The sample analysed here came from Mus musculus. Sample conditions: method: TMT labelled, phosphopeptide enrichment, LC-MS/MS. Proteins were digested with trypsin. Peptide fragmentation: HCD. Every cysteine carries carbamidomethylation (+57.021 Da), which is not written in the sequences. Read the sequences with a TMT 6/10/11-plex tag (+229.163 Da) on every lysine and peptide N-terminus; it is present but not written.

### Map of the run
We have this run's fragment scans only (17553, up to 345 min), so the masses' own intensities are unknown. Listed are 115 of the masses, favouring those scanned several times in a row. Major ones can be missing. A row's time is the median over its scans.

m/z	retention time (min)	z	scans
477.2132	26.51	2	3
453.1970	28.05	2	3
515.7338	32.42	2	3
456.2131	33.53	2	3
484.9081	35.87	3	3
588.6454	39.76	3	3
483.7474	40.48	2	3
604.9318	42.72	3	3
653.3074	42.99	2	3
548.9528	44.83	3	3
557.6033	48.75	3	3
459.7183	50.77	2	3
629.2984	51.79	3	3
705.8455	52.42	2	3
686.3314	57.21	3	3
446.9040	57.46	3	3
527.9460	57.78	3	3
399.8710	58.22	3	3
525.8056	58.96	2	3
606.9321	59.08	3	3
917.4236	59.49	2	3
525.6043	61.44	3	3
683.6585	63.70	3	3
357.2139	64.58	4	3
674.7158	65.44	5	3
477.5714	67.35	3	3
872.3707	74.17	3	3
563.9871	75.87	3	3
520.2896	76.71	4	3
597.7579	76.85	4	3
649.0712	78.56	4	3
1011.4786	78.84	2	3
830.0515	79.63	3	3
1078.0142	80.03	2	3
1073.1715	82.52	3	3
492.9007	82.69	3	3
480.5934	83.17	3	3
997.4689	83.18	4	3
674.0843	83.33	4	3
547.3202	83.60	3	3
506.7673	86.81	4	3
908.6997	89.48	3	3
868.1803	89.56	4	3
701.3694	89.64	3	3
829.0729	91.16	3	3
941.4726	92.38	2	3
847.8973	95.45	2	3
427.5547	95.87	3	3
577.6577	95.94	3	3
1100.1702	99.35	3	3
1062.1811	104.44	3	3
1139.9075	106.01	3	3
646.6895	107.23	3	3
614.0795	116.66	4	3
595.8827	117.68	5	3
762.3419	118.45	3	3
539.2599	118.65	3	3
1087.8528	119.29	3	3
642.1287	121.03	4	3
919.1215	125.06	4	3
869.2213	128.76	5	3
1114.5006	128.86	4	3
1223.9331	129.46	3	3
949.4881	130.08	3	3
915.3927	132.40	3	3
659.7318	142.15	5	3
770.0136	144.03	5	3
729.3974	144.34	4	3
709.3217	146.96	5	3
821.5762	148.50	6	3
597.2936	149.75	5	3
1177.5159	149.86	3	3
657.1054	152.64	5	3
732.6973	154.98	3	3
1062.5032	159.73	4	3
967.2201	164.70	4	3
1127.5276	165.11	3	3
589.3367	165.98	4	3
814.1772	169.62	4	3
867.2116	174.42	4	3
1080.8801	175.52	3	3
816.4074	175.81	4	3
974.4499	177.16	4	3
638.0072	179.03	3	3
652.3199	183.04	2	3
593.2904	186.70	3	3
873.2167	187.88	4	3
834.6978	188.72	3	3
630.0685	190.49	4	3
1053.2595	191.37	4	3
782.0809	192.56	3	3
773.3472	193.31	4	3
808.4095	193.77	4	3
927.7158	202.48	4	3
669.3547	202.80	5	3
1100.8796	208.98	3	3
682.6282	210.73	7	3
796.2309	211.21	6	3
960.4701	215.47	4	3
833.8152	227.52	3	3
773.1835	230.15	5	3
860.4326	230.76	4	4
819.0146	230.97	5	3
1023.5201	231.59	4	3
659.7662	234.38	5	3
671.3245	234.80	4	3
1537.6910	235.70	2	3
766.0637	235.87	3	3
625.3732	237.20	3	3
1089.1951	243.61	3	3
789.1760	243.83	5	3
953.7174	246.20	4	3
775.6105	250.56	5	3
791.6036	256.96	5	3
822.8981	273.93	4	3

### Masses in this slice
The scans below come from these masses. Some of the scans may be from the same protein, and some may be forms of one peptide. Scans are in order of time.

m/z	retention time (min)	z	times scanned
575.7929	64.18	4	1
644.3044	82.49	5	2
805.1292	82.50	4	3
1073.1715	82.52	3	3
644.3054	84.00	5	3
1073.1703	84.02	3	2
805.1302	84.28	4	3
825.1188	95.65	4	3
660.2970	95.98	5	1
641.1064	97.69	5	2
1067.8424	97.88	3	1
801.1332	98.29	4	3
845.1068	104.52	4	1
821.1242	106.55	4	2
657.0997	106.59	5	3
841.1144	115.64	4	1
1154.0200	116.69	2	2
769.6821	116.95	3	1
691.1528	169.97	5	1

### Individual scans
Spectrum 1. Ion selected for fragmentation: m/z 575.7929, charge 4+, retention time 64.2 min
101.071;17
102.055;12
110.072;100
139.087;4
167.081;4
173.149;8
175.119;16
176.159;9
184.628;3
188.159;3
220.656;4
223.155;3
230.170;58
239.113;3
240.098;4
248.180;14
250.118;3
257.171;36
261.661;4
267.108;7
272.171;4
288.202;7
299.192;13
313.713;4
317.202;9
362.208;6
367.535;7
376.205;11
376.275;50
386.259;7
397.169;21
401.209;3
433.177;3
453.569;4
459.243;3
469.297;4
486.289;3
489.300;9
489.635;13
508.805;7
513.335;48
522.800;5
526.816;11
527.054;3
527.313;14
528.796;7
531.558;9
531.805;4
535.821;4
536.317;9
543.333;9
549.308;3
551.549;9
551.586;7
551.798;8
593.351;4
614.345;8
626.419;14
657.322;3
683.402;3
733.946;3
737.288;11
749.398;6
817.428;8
Fragment annotation: y1 +K = 376.28, y2 +H = 513.34, y2²⁺ = 257.17, y3 +L = 626.42, y3²⁺ = 313.71, y8³⁺ = 489.30, b1 +S(ph) = 397.17, b4-H3PO4 = 737.29, immonium Q = 101.07, immonium E = 102.06, immonium H = 110.07, intact tag = 230.17, y8³⁺ 13C = 489.64
Proposed sequence: S(ph)PCT(ph)PKEQQLHK, 90%
From: Microtubule-associated protein 1A (Map1a, Q9QYR6)

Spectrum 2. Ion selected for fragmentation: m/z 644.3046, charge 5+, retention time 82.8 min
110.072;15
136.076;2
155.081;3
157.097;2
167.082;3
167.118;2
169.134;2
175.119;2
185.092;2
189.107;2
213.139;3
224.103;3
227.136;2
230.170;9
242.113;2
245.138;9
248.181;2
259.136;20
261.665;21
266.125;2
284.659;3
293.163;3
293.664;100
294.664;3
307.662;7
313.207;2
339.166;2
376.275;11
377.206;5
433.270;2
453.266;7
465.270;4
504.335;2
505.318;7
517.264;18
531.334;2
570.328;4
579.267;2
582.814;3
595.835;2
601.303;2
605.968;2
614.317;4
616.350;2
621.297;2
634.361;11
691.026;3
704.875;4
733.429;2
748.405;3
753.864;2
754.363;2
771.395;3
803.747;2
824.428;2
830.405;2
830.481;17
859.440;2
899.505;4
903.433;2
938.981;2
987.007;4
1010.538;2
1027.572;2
Fragment annotation: y1 +K = 376.28, y2 +E = 505.32, y3 +E = 634.36, y4 +V = 733.43, y5 +P = 830.48, y10²⁺ = 753.86, b1 +M(ox) = 377.21, y3-H2O = 616.35, y6-H3PO4 = 899.51, y8-H3PO4²⁺ = 582.81, y10-H3PO4²⁺ = 704.88, y13-H3PO4²⁺ = 859.44, y16-H3PO4²⁺ = 987.01, b3-H3PO4 = 517.26, b4-H3PO4 = 614.32, internal PSG-H2O = 224.10, internal PSG = 242.11, internal PPSG = 339.17, immonium H = 110.07, intact tag = 230.17, y10²⁺ 13C = 754.36
Proposed sequence: M(ox)AS(ph)PPPSGPPSAAHTPFHQS(ph)PVEEK, 99%
From: Microtubule-associated protein 1A (Map1a, Q9QYR6)

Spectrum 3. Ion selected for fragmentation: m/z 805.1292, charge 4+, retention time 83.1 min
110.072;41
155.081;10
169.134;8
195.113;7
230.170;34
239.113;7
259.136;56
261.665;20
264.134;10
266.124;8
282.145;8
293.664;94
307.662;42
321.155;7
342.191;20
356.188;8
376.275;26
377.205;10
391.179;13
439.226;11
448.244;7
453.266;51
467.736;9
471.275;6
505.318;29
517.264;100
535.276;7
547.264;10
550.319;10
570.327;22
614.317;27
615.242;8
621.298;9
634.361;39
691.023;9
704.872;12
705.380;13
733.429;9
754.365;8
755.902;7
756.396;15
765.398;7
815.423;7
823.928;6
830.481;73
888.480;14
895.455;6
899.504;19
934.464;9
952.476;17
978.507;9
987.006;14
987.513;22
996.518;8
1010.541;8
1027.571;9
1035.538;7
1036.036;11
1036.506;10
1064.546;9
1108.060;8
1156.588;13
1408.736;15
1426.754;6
Same neutral mass as scan 2, in a different charge state and at about the same time. Recurring here: that scan's b1, y1, y2, y3, y4 and y5.
Fragment annotation: y1 +K = 376.28, y2 +E = 505.32, y3 +E = 634.36, y4 +V = 733.43, y5 +P = 830.48, b1 +M(ox) = 377.21, b2 +A = 448.24, b3 +S(ph) = 615.24, y6-H3PO4 = 899.50, y7-H3PO4 = 1027.57, y10-H3PO4 = 1408.74, y10-H3PO4²⁺ = 704.87, y12-H3PO4²⁺ = 823.93, y16-H3PO4²⁺ = 987.01, y17-H3PO4²⁺ = 1035.54, b3-H3PO4 = 517.26, b4-H3PO4 = 614.32, b7-H3PO4 = 895.46, b8-H3PO4 = 952.48, internal GP = 155.08, internal PP = 195.11, internal HT = 239.11, internal PPS-H2O = 264.13, internal HQ = 266.12, internal PPS = 282.15, immonium H = 110.07, intact tag = 230.17, y10-H3PO4²⁺ 13C = 705.38, y16-H3PO4²⁺ 13C = 987.51, y17-H3PO4²⁺ 13C = 1036.04
Proposed sequence: M(ox)AS(ph)PPPSGPPSAAHTPFHQS(ph)PVEEK, 99%
From: Microtubule-associated protein 1A (Map1a, Q9QYR6)

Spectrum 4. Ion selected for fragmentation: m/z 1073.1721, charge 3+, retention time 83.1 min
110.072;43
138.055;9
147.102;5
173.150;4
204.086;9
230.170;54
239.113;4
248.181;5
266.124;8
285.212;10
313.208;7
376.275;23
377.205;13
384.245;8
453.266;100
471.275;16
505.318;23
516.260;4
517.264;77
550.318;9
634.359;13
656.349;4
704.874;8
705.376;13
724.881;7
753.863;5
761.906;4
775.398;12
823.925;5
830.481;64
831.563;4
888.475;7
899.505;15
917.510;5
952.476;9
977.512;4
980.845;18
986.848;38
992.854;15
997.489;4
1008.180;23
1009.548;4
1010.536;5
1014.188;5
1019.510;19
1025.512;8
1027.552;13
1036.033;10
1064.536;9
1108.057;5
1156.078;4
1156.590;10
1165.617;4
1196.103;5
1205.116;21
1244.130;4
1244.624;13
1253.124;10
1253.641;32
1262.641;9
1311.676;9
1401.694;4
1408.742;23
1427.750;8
Same neutral mass as scan 3, at another charge and at about the same time. The peaks in common include scan 3's b1, y1, y2, y3 and y5.
Fragment annotation: y1 +K = 376.28, y2 +E = 505.32, y3 +E = 634.36, y5 +PV = 830.48, y6 +S(ph) = 997.49, y10²⁺ = 753.86, b1 +M(ox) = 377.21, y6-H3PO4 = 899.51, y7-H3PO4 = 1027.55, y9-H3PO4²⁺ = 656.35, y10-H3PO4 = 1408.74, y10-H3PO4²⁺ = 704.87, y12-H3PO4²⁺ = 823.93, y20-H3PO4²⁺ = 1156.08, b2-CH4SO = 384.25, b3-H3PO4 = 517.26, b8-H3PO4 = 952.48, immonium H = 110.07, intact tag = 230.17, y10-H3PO4²⁺ 13C = 705.38
Proposed sequence: M(ox)AS(ph)PPPSGPPSAAHTPFHQS(ph)PVEEK, 99%
From: Microtubule-associated protein 1A (Map1a, Q9QYR6)

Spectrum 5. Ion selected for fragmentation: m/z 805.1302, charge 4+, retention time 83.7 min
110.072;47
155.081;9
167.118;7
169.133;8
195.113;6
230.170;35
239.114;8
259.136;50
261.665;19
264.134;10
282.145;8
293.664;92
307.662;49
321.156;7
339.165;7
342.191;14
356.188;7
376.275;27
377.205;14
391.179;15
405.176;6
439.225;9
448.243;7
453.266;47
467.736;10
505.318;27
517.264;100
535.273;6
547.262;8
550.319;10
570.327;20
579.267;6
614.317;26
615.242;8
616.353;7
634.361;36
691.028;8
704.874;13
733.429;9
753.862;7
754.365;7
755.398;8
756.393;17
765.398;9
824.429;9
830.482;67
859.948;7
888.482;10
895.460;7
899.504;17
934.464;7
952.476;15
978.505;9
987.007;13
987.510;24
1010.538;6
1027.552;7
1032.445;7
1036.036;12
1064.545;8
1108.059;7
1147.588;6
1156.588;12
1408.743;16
Same neutral mass as scan 4, at another charge. Shared peaks include that scan's b1, y1, y2, y3, y5 and y10²⁺.
Fragment annotation: y1 +K = 376.28, y2 +E = 505.32, y3 +E = 634.36, y4 +V = 733.43, y5 +P = 830.48, y10²⁺ = 753.86, b1 +M(ox) = 377.21, b2 +A = 448.24, b3 +S(ph) = 615.24, y3-H2O = 616.35, y6-H3PO4 = 899.50, y7-H3PO4 = 1027.55, y10-H3PO4 = 1408.74, y10-H3PO4²⁺ = 704.87, y11-H3PO4²⁺ = 755.40, y16-H3PO4²⁺ = 987.01, b3-H3PO4 = 517.26, b4-H3PO4 = 614.32, b7-H3PO4 = 895.46, b8-H3PO4 = 952.48, b8-H2O = 1032.45, internal GP = 155.08, internal PP-CO = 167.12, internal PP = 195.11, internal HT = 239.11, internal PPS-H2O = 264.13, internal PPS = 282.15, internal PPSG = 339.17, immonium H = 110.07, intact tag = 230.17, y10²⁺ 13C = 754.37, y16-H3PO4²⁺ 13C = 987.51
Proposed sequence: M(ox)AS(ph)PPPSGPPSAAHTPFHQS(ph)PVEEK, 99%
From: Microtubule-associated protein 1A (Map1a, Q9QYR6)

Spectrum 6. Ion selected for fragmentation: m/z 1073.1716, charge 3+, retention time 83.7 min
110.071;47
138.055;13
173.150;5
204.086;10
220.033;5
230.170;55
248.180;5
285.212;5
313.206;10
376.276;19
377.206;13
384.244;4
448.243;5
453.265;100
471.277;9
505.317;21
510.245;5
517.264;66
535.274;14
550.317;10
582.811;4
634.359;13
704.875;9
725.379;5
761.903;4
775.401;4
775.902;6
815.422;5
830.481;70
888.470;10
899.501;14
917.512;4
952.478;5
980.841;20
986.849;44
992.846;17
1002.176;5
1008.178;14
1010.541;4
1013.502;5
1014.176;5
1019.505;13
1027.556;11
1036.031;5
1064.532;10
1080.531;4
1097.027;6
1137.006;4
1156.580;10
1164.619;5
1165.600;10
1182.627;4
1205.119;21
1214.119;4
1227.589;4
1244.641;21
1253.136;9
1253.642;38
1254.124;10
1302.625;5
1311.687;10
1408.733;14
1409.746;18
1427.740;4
Same neutral mass as scan 5, in a different charge state and at about the same time. Shared peaks include that scan's b1, b2, y1, y2, y3 and y5.
Fragment annotation: y1 +K = 376.28, y2 +E = 505.32, y3 +E = 634.36, y5 +PV = 830.48, b1 +M(ox) = 377.21, b2 +A = 448.24, y6-H3PO4 = 899.50, y7-H3PO4 = 1027.56, y8-H3PO4 = 1164.62, y8-H3PO4²⁺ = 582.81, y9-H3PO4 = 1311.69, y10-H3PO4 = 1408.73, y10-H3PO4²⁺ = 704.88, y22-H3PO4²⁺ = 1253.14, b2-CH4SO = 384.24, b3-H3PO4 = 517.26, b8-H3PO4 = 952.48, internal PFHQ = 510.25, immonium H = 110.07, intact tag = 230.17, y10-H3PO4 13C = 1409.75
Proposed sequence: M(ox)AS(ph)PPPSGPPSAAHTPFHQS(ph)PVEEK, 80% / M(ox)ASPPPS(ph)GPPSAAHTPFHQS(ph)PVEEK, 10%
From: Microtubule-associated protein 1A (Map1a, Q9QYR6)

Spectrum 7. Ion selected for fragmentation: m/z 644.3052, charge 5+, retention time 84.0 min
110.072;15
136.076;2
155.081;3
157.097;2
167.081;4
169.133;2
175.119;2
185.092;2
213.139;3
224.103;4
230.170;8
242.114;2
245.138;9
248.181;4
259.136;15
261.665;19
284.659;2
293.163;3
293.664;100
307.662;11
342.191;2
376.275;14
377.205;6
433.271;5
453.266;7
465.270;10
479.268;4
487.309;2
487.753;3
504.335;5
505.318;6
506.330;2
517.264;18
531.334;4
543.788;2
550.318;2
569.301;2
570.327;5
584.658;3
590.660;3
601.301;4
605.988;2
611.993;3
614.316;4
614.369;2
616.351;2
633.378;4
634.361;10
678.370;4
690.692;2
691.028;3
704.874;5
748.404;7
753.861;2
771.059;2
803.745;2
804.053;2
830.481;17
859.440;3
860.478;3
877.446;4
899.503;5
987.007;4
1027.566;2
Same neutral mass as scan 3, at another charge. Recurring here: scan 3's b1, y1, y2, y3 and y5.
Fragment annotation: y1 +K = 376.28, y2 +E = 505.32, y3 +E = 634.36, y5 +PV = 830.48, y10²⁺ = 753.86, b1 +M(ox) = 377.21, y2-H2O = 487.31, y3-H2O = 616.35, y6-H3PO4 = 899.50, y7-H3PO4 = 1027.57, y10-H3PO4²⁺ = 704.87, y13-H3PO4²⁺ = 859.44, y16-H3PO4²⁺ = 987.01, b3-H3PO4 = 517.26, b4-H3PO4 = 614.32, internal PSG-H2O = 224.10, internal PSG = 242.11, immonium H = 110.07, intact tag = 230.17
Proposed sequence: M(ox)AS(ph)PPPSGPPSAAHTPFHQS(ph)PVEEK, 98%
From: Microtubule-associated protein 1A (Map1a, Q9QYR6)

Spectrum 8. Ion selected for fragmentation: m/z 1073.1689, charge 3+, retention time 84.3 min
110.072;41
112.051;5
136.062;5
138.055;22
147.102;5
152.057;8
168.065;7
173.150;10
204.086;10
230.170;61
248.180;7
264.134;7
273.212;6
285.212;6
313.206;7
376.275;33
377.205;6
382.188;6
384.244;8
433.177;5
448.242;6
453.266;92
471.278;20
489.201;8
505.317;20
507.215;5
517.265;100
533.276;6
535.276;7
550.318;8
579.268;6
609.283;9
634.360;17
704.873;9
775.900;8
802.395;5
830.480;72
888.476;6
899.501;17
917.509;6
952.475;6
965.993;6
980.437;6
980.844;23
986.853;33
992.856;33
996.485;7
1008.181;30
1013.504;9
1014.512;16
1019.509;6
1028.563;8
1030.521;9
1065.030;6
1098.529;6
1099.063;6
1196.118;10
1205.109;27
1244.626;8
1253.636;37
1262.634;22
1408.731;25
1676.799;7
Same neutral mass as scan 2, in a different charge state, but 2 min later. The peaks in common include scan 2's b1, y1, y2, y3 and y5.
Fragment annotation: y1 +K = 376.28, y2 +E = 505.32, y3 +E = 634.36, y5 +PV = 830.48, b1 +M(ox) = 377.21, b2 +A = 448.24, y6-H3PO4 = 899.50, y10-H3PO4 = 1408.73, y10-H3PO4²⁺ = 704.87, b2-CH4SO = 384.24, b3-H3PO4 = 517.27, b8-H3PO4 = 952.48, internal PFH = 382.19, immonium H = 110.07, intact tag = 230.17
Proposed sequence: M(ox)AS(ph)PPPSGPPSAAHTPFHQS(ph)PVEEK, 65% / M(ox)ASPPPS(ph)GPPSAAHTPFHQS(ph)PVEEK, 10% / M(ox)ASPPPSGPPSAAHT(ph)PFHQS(ph)PVEEK, 5%
From: Microtubule-associated protein 1A (Map1a, Q9QYR6)

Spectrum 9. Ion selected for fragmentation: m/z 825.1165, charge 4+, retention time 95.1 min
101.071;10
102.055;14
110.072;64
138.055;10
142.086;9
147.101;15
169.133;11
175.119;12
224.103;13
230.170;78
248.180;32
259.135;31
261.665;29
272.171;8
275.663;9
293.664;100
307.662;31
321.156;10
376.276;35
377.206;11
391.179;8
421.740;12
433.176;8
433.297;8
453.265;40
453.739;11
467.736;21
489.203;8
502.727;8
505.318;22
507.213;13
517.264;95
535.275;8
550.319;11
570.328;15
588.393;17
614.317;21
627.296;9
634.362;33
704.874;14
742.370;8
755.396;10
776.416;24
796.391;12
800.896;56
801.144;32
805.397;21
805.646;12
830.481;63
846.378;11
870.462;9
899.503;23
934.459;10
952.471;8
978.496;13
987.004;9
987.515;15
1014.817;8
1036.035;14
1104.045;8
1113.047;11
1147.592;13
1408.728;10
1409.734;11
Fragment annotation: y1 +K = 376.28, y2 +E = 505.32, y3 +E = 634.36, y5 +PV = 830.48, b1 +M(ox) = 377.21, y6-H3PO4 = 899.50, y10-H3PO4²⁺ = 704.87, y11-H3PO4²⁺ = 755.40, b3-H3PO4 = 517.26, b4-H3PO4 = 614.32, b8-H3PO4 = 952.47, immonium Q = 101.07, immonium E = 102.06, immonium H = 110.07, intact tag = 230.17
Proposed sequence: M(ox)AS(ph)PPPSGPPS(ph)AAHTPFHQS(ph)PVEEK, 45% / M(ox)AS(ph)PPPS(ph)GPPSAAHTPFHQS(ph)PVEEK, 30% / M(ox)AS(ph)PPPSGPPSAAHT(ph)PFHQS(ph)PVEEK, 20%
From: Microtubule-associated protein 1A (Map1a, Q9QYR6)

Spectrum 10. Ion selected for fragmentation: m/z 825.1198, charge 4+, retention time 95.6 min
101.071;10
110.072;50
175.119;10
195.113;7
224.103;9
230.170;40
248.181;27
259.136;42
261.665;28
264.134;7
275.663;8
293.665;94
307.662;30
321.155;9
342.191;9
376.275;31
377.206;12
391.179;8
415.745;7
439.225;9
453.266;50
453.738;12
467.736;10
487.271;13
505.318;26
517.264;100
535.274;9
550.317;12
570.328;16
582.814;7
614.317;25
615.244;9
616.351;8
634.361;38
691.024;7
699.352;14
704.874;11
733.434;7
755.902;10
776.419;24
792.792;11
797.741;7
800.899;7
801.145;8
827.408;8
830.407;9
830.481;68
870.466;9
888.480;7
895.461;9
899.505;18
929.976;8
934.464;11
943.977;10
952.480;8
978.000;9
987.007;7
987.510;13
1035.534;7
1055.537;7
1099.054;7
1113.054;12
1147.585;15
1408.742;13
Compared with scan 4, the neutral mass is about 79.96 Da heavier. Recurring here: that scan's b1, y1, y2, y3 and y5.
Fragment annotation: y1 +K = 376.28, y2 +E = 505.32, y3 +E = 634.36, y4 +V = 733.43, y5 +P = 830.48, y5²⁺ = 415.75, b1 +M(ox) = 377.21, b3 +AS(ph) = 615.24, y3-H2O = 616.35, y6-H3PO4 = 899.51, y8-H3PO4²⁺ = 582.81, y10-H3PO4 = 1408.74, y10-H3PO4²⁺ = 704.87, b3-H3PO4 = 517.26, b4-H3PO4 = 614.32, b7-H3PO4 = 895.46, b8-H3PO4 = 952.48, immonium Q = 101.07, immonium H = 110.07, intact tag = 230.17
Proposed sequence: M(ox)AS(ph)PPPSGPPSAAHT(ph)PFHQS(ph)PVEEK, 70% / M(ox)AS(ph)PPPSGPPS(ph)AAHTPFHQS(ph)PVEEK, 15% / M(ox)AS(ph)PPPS(ph)GPPSAAHTPFHQS(ph)PVEEK, 10%
From: Microtubule-associated protein 1A (Map1a, Q9QYR6)

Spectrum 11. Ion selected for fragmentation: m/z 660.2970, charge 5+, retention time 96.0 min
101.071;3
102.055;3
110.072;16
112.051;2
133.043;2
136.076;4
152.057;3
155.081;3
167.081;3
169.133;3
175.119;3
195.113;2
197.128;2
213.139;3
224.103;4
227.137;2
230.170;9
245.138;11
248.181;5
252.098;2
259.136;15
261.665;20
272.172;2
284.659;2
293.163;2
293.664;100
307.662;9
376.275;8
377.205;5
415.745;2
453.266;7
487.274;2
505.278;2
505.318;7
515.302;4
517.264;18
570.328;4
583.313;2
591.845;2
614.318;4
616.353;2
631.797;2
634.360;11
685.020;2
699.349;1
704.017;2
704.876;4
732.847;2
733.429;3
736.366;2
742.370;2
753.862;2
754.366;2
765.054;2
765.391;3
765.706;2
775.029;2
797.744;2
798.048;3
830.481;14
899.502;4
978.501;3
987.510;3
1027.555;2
Relative to scan 4, the neutral mass is about 79.95 Da heavier. Shared peaks include scan 4's b1, y1, y2, y3, y5 and y10²⁺.
Fragment annotation: y1 +K = 376.28, y2 +E = 505.32, y3 +E = 634.36, y4 +V = 733.43, y5 +P = 830.48, y5²⁺ = 415.75, y8²⁺ +HQS(ph) = 631.80, y10²⁺ +PF = 753.86, b1 +M(ox) = 377.21, y3-H2O = 616.35, y6-H3PO4 = 899.50, y7-H3PO4 = 1027.56, y10-H3PO4²⁺ = 704.88, b3-H3PO4 = 517.26, b4-H3PO4 = 614.32, immonium Q = 101.07, immonium E = 102.06, immonium H = 110.07, intact tag = 230.17, y10²⁺ 13C = 754.37
Proposed sequence: M(ox)AS(ph)PPPSGPPSAAHT(ph)PFHQS(ph)PVEEK, 55% / M(ox)AS(ph)PPPS(ph)GPPSAAHTPFHQS(ph)PVEEK, 25% / M(ox)AS(ph)PPPSGPPS(ph)AAHTPFHQS(ph)PVEEK, 20%
From: Microtubule-associated protein 1A (Map1a, Q9QYR6)

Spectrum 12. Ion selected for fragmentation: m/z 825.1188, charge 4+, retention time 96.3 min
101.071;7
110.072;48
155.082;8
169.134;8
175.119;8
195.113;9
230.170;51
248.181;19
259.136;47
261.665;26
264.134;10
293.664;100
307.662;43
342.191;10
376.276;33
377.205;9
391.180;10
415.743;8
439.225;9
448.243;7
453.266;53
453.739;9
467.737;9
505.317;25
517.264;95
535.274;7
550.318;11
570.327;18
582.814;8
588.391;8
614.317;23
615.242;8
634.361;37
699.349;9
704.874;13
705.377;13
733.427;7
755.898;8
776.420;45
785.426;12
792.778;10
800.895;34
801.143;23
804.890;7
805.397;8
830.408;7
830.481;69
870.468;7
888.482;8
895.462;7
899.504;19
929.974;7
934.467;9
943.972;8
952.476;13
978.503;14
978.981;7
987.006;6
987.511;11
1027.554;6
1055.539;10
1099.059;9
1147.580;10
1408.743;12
Compared with scan 4, the neutral mass is about 79.95 Da heavier. The peaks in common include scan 4's b1, y1, y2, y3 and y5.
Fragment annotation: y1 +K = 376.28, y2 +E = 505.32, y3 +E = 634.36, y4 +V = 733.43, y5 +P = 830.48, y5²⁺ = 415.74, b1 +M(ox) = 377.21, b2 +A = 448.24, b3 +S(ph) = 615.24, y6-H3PO4 = 899.50, y7-H3PO4 = 1027.55, y8-H3PO4²⁺ = 582.81, y10-H3PO4 = 1408.74, y10-H3PO4²⁺ = 704.87, b3-H3PO4 = 517.26, b4-H3PO4 = 614.32, b7-H3PO4 = 895.46, b8-H3PO4 = 952.48, immonium Q = 101.07, immonium H = 110.07, intact tag = 230.17, y10-H3PO4²⁺ 13C = 705.38
Proposed sequence: M(ox)AS(ph)PPPSGPPSAAHT(ph)PFHQS(ph)PVEEK, 75% / M(ox)AS(ph)PPPSGPPS(ph)AAHTPFHQS(ph)PVEEK, 20%
From: Microtubule-associated protein 1A (Map1a, Q9QYR6)

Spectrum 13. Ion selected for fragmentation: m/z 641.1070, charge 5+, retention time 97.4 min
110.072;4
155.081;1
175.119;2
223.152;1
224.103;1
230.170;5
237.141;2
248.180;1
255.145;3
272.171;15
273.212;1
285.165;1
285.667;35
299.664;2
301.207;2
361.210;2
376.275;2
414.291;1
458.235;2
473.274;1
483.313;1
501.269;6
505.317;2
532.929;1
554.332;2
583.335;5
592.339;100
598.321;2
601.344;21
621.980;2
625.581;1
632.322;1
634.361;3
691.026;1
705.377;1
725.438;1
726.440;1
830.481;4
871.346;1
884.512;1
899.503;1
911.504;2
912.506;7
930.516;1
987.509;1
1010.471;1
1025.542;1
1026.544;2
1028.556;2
Compared with scan 2, the neutral mass is about 15.99 Da lighter. Shared peaks include scan 2's y1, y2, y3 and y5. Moved by the same mass: scan 2's b1 to 361.21.
Fragment annotation: y1 +K = 376.28, y2 +E = 505.32, y3 +E = 634.36, y5 +PV = 830.48, b1 +M = 361.21, y6-H3PO4 = 899.50, b3-H3PO4 = 501.27, b4-H3PO4 = 598.32, immonium H = 110.07, intact tag = 230.17
Proposed sequence: MAS(ph)PPPSGPPSAAHTPFHQS(ph)PVEEK, 65% / MAS(ph)PPPSGPPSAAHT(ph)PFHQSPVEEK, 15%
From: Microtubule-associated protein 1A (Map1a, Q9QYR6), if the peptide is right

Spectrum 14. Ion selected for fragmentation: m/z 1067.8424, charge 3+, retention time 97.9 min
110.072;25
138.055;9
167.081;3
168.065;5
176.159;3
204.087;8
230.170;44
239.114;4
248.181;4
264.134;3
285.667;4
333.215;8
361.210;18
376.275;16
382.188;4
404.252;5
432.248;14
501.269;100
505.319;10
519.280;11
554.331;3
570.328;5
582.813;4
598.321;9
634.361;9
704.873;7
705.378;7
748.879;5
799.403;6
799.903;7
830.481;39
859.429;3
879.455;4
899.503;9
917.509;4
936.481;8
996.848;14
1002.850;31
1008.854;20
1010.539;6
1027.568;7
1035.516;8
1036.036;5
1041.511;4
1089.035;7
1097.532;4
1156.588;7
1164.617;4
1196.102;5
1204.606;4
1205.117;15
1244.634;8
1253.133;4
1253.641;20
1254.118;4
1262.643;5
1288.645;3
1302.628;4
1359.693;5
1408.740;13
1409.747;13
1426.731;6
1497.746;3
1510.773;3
Against scan 2, this peptide measures about 15.98 Da lighter. Shared peaks include that scan's y1, y2, y3 and y5.
Fragment annotation: y1 +K = 376.28, y2 +E = 505.32, y3 +E = 634.36, y5 +PV = 830.48, b1 +M = 361.21, b2 +A = 432.25, y6-H3PO4 = 899.50, y7-H3PO4 = 1027.57, y8-H3PO4 = 1164.62, y8-H3PO4²⁺ = 582.81, y10-H3PO4 = 1408.74, y10-H3PO4²⁺ = 704.87, y21-H3PO4²⁺ = 1204.61, y22-H3PO4²⁺ = 1253.13, b3-H3PO4 = 501.27, b4-H3PO4 = 598.32, b7-H3PO4 = 879.46, b8-H3PO4 = 936.48, b12-H3PO4 = 1288.65, b13-H3PO4 = 1359.69, b14-H3PO4²⁺ = 748.88, b15-H3PO4²⁺ = 799.40, a1 = 333.22, a2 = 404.25, internal HT = 239.11, internal PFH = 382.19, immonium H = 110.07, intact tag = 230.17, y10-H3PO4²⁺ 13C = 705.38, b15-H3PO4²⁺ 13C = 799.90, y10-H3PO4 13C = 1409.75
Proposed sequence: MAS(ph)PPPSGPPSAAHTPFHQS(ph)PVEEK, 85% / MASPPPS(ph)GPPSAAHTPFHQS(ph)PVEEK, 10%
From: Microtubule-associated protein 1A (Map1a, Q9QYR6)

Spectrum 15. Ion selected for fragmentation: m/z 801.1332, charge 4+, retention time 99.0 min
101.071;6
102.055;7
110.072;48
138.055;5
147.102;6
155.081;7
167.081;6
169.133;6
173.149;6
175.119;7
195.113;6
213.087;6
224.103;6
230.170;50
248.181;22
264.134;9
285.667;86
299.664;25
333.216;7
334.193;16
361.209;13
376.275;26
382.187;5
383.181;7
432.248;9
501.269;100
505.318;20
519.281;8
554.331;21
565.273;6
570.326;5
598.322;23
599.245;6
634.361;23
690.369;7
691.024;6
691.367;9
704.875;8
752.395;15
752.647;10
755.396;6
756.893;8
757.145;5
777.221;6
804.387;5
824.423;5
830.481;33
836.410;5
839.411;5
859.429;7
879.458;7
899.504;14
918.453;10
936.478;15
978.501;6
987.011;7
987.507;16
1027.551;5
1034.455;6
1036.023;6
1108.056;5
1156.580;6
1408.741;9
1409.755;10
Same neutral mass as scan 14, in a different charge state. Shared peaks include that scan's b1, b2, y1, y2, y3 and y5.
Fragment annotation: y1 +K = 376.28, y2 +E = 505.32, y3 +E = 634.36, y5 +PV = 830.48, y11²⁺ = 804.39, b1 +M = 361.21, b2 +A = 432.25, b3 +S(ph) = 599.25, b8 = 1034.46, y6-H3PO4 = 899.50, y10-H3PO4 = 1408.74, y10-H3PO4²⁺ = 704.88, y11-H3PO4²⁺ = 755.40, y16-H3PO4²⁺ = 987.01, b3-H3PO4 = 501.27, b4-H3PO4 = 598.32, b7-H3PO4 = 879.46, b8-H3PO4 = 936.48, a1 = 333.22, internal GP = 155.08, internal PP = 195.11, internal PFH = 382.19, internal PSAAHT = 565.27, immonium Q = 101.07, immonium E = 102.06, immonium H = 110.07, intact tag = 230.17, y16-H3PO4²⁺ 13C = 987.51, y10-H3PO4 13C = 1409.76
Proposed sequence: MAS(ph)PPPSGPPSAAHTPFHQS(ph)PVEEK, 98%
From: Microtubule-associated protein 1A (Map1a, Q9QYR6)

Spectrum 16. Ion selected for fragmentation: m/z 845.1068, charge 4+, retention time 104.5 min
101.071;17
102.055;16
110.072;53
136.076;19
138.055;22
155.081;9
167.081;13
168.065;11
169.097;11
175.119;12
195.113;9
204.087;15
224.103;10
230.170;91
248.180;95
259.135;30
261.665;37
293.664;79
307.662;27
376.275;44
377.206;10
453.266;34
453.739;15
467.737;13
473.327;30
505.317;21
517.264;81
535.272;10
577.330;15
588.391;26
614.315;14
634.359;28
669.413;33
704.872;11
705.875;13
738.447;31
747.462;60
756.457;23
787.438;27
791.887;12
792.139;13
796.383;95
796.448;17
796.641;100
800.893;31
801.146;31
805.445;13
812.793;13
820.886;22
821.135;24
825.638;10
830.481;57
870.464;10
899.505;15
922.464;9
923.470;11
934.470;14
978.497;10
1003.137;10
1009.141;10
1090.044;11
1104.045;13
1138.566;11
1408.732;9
Against scan 4, this peptide measures about 159.90 Da heavier. The peaks in common include scan 4's b1, y1, y2, y3 and y5.
Fragment annotation: y1 +K = 376.28, y2 +E = 505.32, y3 +E = 634.36, y5 +PV = 830.48, b1 +M(ox) = 377.21, y6-H3PO4 = 899.51, y10-H3PO4 = 1408.73, y10-H3PO4²⁺ = 704.87, b3-H3PO4 = 517.26, b4-H3PO4 = 614.32, immonium Q = 101.07, immonium E = 102.06, immonium H = 110.07, intact tag = 230.17
Proposed sequence: M(ox)AS(ph)PPPS(ph)GPPSAAHT(ph)PFHQS(ph)PVEEK, 50% / M(ox)AS(ph)PPPSGPPS(ph)AAHT(ph)PFHQS(ph)PVEEK, 30% / M(ox)AS(ph)PPPS(ph)GPPS(ph)AAHTPFHQS(ph)PVEEK, 10%
From: Microtubule-associated protein 1A (Map1a, Q9QYR6)

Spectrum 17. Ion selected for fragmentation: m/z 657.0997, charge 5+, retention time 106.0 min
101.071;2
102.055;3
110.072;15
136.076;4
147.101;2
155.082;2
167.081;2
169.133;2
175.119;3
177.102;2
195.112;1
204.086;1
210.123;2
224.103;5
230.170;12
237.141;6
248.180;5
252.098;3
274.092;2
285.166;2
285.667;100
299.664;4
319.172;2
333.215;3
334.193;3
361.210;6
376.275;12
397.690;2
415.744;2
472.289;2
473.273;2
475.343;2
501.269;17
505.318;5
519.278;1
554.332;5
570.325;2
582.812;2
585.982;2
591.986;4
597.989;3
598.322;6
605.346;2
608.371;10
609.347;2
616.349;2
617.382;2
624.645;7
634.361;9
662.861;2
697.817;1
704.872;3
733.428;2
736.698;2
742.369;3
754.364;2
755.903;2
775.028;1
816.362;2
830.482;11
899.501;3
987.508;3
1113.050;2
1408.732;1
Fragment annotation: no ion series assigned
Proposed sequence: unknown

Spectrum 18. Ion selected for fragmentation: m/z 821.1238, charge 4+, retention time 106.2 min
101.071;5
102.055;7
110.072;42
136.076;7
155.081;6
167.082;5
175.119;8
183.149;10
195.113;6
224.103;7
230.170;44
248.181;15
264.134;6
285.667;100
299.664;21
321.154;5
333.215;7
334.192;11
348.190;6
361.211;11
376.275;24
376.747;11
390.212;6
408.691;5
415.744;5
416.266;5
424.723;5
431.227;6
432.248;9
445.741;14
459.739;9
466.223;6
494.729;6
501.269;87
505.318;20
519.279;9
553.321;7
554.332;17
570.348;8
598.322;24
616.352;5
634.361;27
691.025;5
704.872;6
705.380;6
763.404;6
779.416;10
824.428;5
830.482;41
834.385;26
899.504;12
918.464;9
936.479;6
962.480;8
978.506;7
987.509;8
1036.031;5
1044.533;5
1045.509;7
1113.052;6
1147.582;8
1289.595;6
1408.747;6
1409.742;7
Against scan 14, the neutral mass is about 79.96 Da heavier. Shared peaks include scan 14's b1, b2, y1, y2, y3 and y5.
Fragment annotation: y1 +K = 376.28, y2 +E = 505.32, y3 +E = 634.36, y5 +PV = 830.48, y5²⁺ = 415.74, b1 +M = 361.21, b2 +A = 432.25, y3-H2O = 616.35, y6-H3PO4 = 899.50, y10-H3PO4 = 1408.75, y10-H3PO4²⁺ = 704.87, b3-H3PO4 = 501.27, b4-H3PO4 = 598.32, b8-H3PO4 = 936.48, a1 = 333.22, immonium Q = 101.07, immonium E = 102.06, immonium H = 110.07, intact tag = 230.17, y10-H3PO4²⁺ 13C = 705.38, y10-H3PO4 13C = 1409.74
Proposed sequence: MAS(ph)PPPSGPPSAAHT(ph)PFHQS(ph)PVEEK, 75% / MAS(ph)PPPSGPPS(ph)AAHTPFHQS(ph)PVEEK, 15%
From: Microtubule-associated protein 1A (Map1a, Q9QYR6)

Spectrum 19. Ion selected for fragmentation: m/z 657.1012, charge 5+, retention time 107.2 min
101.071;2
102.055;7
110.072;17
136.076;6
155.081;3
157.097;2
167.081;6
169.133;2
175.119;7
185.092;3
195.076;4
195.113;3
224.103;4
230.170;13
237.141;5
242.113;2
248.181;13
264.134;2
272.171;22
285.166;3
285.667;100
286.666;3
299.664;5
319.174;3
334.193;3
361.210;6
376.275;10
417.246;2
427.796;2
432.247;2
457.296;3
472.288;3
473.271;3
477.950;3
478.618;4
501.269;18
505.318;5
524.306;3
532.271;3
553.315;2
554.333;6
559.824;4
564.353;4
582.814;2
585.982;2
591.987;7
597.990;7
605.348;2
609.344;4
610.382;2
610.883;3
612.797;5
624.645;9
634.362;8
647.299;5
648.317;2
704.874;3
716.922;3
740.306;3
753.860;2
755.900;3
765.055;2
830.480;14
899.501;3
Fragment annotation: y1 +K = 376.28, y2 +E = 505.32, y3 +E = 634.36, y5 +PV = 830.48, y10²⁺ = 753.86, b1 +M = 361.21, b2 +A = 432.25, y6-H3PO4 = 899.50, y8-H3PO4²⁺ = 582.81, y10-H3PO4²⁺ = 704.87, b3-H3PO4 = 501.27, internal PSG-H2O = 224.10, internal PSG = 242.11, immonium Q = 101.07, immonium E = 102.06, immonium H = 110.07, intact tag = 230.17
Proposed sequence: MAS(ph)PPPSGPPSAAHT(ph)PFHQS(ph)PVEEK, 45% / MAS(ph)PPPS(ph)GPPSAAHTPFHQS(ph)PVEEK, 25% / MAS(ph)PPPSGPPS(ph)AAHTPFHQS(ph)PVEEK, 20%
From: Microtubule-associated protein 1A (Map1a, Q9QYR6)

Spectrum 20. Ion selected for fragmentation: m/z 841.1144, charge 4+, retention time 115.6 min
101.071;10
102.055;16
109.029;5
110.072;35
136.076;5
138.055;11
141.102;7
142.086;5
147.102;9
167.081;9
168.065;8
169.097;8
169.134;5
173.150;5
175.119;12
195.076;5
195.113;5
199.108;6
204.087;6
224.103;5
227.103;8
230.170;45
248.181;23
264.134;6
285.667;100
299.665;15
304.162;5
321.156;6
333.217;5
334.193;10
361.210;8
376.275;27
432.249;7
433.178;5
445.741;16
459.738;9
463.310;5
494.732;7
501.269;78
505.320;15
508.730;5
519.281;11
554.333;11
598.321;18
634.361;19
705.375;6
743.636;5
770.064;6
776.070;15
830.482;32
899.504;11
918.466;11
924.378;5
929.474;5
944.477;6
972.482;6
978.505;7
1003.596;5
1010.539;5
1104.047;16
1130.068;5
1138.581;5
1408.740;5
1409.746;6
Against scan 14, this peptide measures about 159.92 Da heavier. Shared peaks include that scan's b1, b2, y1, y2, y3 and y5.
Fragment annotation: y1 +K = 376.28, y2 +E = 505.32, y3 +E = 634.36, y5 +PV = 830.48, b1 +M = 361.21, b2 +A = 432.25, y6-H3PO4 = 899.50, y10-H3PO4 = 1408.74, b3-H3PO4 = 501.27, b4-H3PO4 = 598.32, a1 = 333.22, immonium Q = 101.07, immonium E = 102.06, immonium H = 110.07, intact tag = 230.17, y10-H3PO4 13C = 1409.75
Proposed sequence: MAS(ph)PPPS(ph)GPPSAAHT(ph)PFHQS(ph)PVEEK, 65% / MAS(ph)PPPS(ph)GPPS(ph)AAHTPFHQS(ph)PVEEK, 15% / MAS(ph)PPPSGPPS(ph)AAHT(ph)PFHQS(ph)PVEEK, 10%
From: Microtubule-associated protein 1A (Map1a, Q9QYR6)

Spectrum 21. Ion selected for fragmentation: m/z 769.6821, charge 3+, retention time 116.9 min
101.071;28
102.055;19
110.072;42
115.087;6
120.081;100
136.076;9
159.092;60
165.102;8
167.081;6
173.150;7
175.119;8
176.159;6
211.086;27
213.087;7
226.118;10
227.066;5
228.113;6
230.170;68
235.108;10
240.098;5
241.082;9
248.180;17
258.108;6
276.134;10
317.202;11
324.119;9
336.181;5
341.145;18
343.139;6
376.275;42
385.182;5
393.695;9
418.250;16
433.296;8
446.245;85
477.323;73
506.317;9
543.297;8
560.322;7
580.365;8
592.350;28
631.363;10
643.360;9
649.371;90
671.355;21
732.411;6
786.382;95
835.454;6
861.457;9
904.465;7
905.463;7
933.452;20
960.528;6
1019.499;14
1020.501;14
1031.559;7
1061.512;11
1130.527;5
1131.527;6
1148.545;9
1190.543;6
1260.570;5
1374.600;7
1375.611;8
Fragment annotation: y1 +K = 376.28, y2 +T = 477.32, y3 +D = 592.35, y4 +G = 649.37, y5 +W = 835.45, b1 +S = 317.20, b2 +E = 446.25, b3 +P = 543.30, b4 +Q = 671.36, b5 +D = 786.38, b6 +F = 933.45, b7 +Q = 1061.51, b8 +E = 1190.54, y4-H2O = 631.36, y6-H3PO4 = 904.47, y7-H3PO4 = 1019.50, y8-H3PO4 = 1148.55, a2 = 418.25, a4 = 643.36, internal PQ = 226.12, internal QE-H2O = 240.10, internal QE = 258.11, internal FQ = 276.13, internal PQD = 341.15, immonium Q = 101.07, immonium E = 102.06, immonium F = 120.08, immonium W = 159.09, intact tag = 230.17, y6-H3PO4 13C = 905.46, y7-H3PO4 13C = 1020.50
Proposed sequence: SEPQDFQEDS(ph)WGDTK, 99%
From: Microtubule-associated protein 1A (Map1a, Q9QYR6)

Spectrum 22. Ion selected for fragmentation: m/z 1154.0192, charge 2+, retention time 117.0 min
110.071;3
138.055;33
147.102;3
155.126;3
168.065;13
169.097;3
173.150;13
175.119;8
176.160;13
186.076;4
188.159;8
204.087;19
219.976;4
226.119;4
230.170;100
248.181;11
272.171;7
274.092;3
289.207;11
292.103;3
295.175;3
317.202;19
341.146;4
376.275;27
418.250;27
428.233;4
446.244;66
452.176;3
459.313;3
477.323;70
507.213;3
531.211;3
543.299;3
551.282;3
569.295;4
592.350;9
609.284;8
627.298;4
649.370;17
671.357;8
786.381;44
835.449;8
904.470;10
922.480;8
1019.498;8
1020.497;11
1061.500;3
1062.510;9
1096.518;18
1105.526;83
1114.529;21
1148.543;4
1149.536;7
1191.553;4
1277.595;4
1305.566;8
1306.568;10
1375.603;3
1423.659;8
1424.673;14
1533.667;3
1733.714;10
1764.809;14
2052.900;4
The same neutral mass as scan 21, at another charge and at about the same time. Shared peaks include scan 21's b4, b5, b7, y1, y2, y3, y4 and y5.
Fragment annotation: y1 +K = 376.28, y2 +T = 477.32, y3 +D = 592.35, y4 +G = 649.37, y5 +W = 835.45, b1 +S = 317.20, b2 +E = 446.24, b3 +P = 543.30, b4 +Q = 671.36, b5 +D = 786.38, b7 +FQ = 1061.50, b9 +ED = 1305.57, y2-H2O = 459.31, y6-H3PO4 = 904.47, y7-H3PO4 = 1019.50, y8-H3PO4 = 1148.54, y10-H3PO4 = 1423.66, b2-H2O = 428.23, a1 = 289.21, a2 = 418.25, internal PQ = 226.12, internal PQD = 341.15, intact tag = 230.17, b9 13C = 1306.57
Proposed sequence: SEPQDFQEDS(ph)WGDTK, 99%
From: Microtubule-associated protein 1A (Map1a, Q9QYR6)

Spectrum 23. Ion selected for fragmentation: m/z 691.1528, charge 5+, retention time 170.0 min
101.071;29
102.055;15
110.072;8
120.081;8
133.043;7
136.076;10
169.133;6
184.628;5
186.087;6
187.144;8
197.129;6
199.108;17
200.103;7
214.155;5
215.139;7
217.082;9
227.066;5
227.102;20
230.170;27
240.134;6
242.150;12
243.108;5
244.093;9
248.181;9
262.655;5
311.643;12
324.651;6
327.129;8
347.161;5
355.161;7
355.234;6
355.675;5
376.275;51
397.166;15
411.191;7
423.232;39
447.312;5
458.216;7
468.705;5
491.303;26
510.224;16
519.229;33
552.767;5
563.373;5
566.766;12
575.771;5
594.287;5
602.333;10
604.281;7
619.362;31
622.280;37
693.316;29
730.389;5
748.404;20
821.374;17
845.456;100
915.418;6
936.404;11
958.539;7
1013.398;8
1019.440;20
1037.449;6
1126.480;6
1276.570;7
Fragment annotation: y1 +K = 376.28, y2 +D = 491.30, y3 +Q = 619.36, y4 +E = 748.40, y5 +P = 845.46, y5²⁺ = 423.23, y6 +L = 958.54, b1 +S(ph) = 397.17, b3 +PQ = 622.28, b4 +A = 693.32, b5 +Q = 821.37, b6 +D = 936.40, b7 +T = 1037.45, y3-NH3 = 602.33, y4-H2O = 730.39, b7-H2O = 1019.44, b10-H2O = 1276.57, a3 = 594.29, internal GQ = 186.09, internal TL-CO = 187.14, internal TL-H2O = 197.13, internal PE-CO = 199.11, internal QA = 200.10, internal IQ-CO = 214.16, internal TL = 215.14, internal DT = 217.08, internal PE = 227.10, internal IQ = 242.15, internal GGQ = 243.11, internal QD = 244.09, internal PEQ = 355.16, internal IQL = 355.23, immonium Q = 101.07, immonium E = 102.06, immonium C(cam) = 133.04, intact tag = 230.17
Proposed sequence: S(ph)PQAQDTLGSLAGGQTGCTIQLLPEQDK, 90%
From: Microtubule-associated protein 1A (Map1a, Q9QYR6)

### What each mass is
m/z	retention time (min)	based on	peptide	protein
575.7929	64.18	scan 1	S(ph)PCT(ph)PKEQQLHK	Map1a
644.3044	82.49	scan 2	M(ox)AS(ph)PPPSGPPSAAHTPFHQS(ph)PVEEK	Map1a
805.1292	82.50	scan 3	M(ox)AS(ph)PPPSGPPSAAHTPFHQS(ph)PVEEK	Map1a
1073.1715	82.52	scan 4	M(ox)AS(ph)PPPSGPPSAAHTPFHQS(ph)PVEEK	Map1a
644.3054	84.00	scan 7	M(ox)AS(ph)PPPSGPPSAAHTPFHQS(ph)PVEEK	Map1a
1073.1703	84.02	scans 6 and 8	M(ox)AS(ph)PPPSGPPSAAHTPFHQS(ph)PVEEK (site uncertain)	Map1a
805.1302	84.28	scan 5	M(ox)AS(ph)PPPSGPPSAAHTPFHQS(ph)PVEEK	Map1a
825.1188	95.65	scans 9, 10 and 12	M(ox)AS(ph)PPPSGPPSAAHT(ph)PFHQS(ph)PVEEK (site uncertain)	Map1a
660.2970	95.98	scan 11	M(ox)AS(ph)PPPSGPPSAAHT(ph)PFHQS(ph)PVEEK (site uncertain)	Map1a
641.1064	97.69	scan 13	MAS(ph)PPPSGPPSAAHTPFHQS(ph)PVEEK (uncertain)	Map1a, if the peptide is right
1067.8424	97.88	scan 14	MAS(ph)PPPSGPPSAAHTPFHQS(ph)PVEEK (site uncertain)	Map1a
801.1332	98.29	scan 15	MAS(ph)PPPSGPPSAAHTPFHQS(ph)PVEEK	Map1a
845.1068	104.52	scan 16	M(ox)AS(ph)PPPS(ph)GPPSAAHT(ph)PFHQS(ph)PVEEK (site uncertain)	Map1a
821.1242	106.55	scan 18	MAS(ph)PPPSGPPSAAHT(ph)PFHQS(ph)PVEEK (site uncertain)	Map1a
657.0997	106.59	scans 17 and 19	MAS(ph)PPPSGPPSAAHT(ph)PFHQS(ph)PVEEK (site uncertain)	Map1a
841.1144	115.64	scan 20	MAS(ph)PPPS(ph)GPPSAAHT(ph)PFHQS(ph)PVEEK (site uncertain)	Map1a
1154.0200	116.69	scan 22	SEPQDFQEDS(ph)WGDTK	Map1a
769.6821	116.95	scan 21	SEPQDFQEDS(ph)WGDTK	Map1a
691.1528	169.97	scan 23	S(ph)PQAQDTLGSLAGGQTGCTIQLLPEQDK	Map1a

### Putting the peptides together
- Scans 1, 2, 3, 4, 5, 6, 7, 8, 9, 10, 11, 12, 14, 15, 16, 18, 19, 20, 21, 22 and 23: 4 peptides of Microtubule-associated protein 1A (Map1a, Q9QYR6). These scans cover residues 989-1028, 1062-1089 and 1159-1170 of its 2776 residues. Scan 13 may belong here too.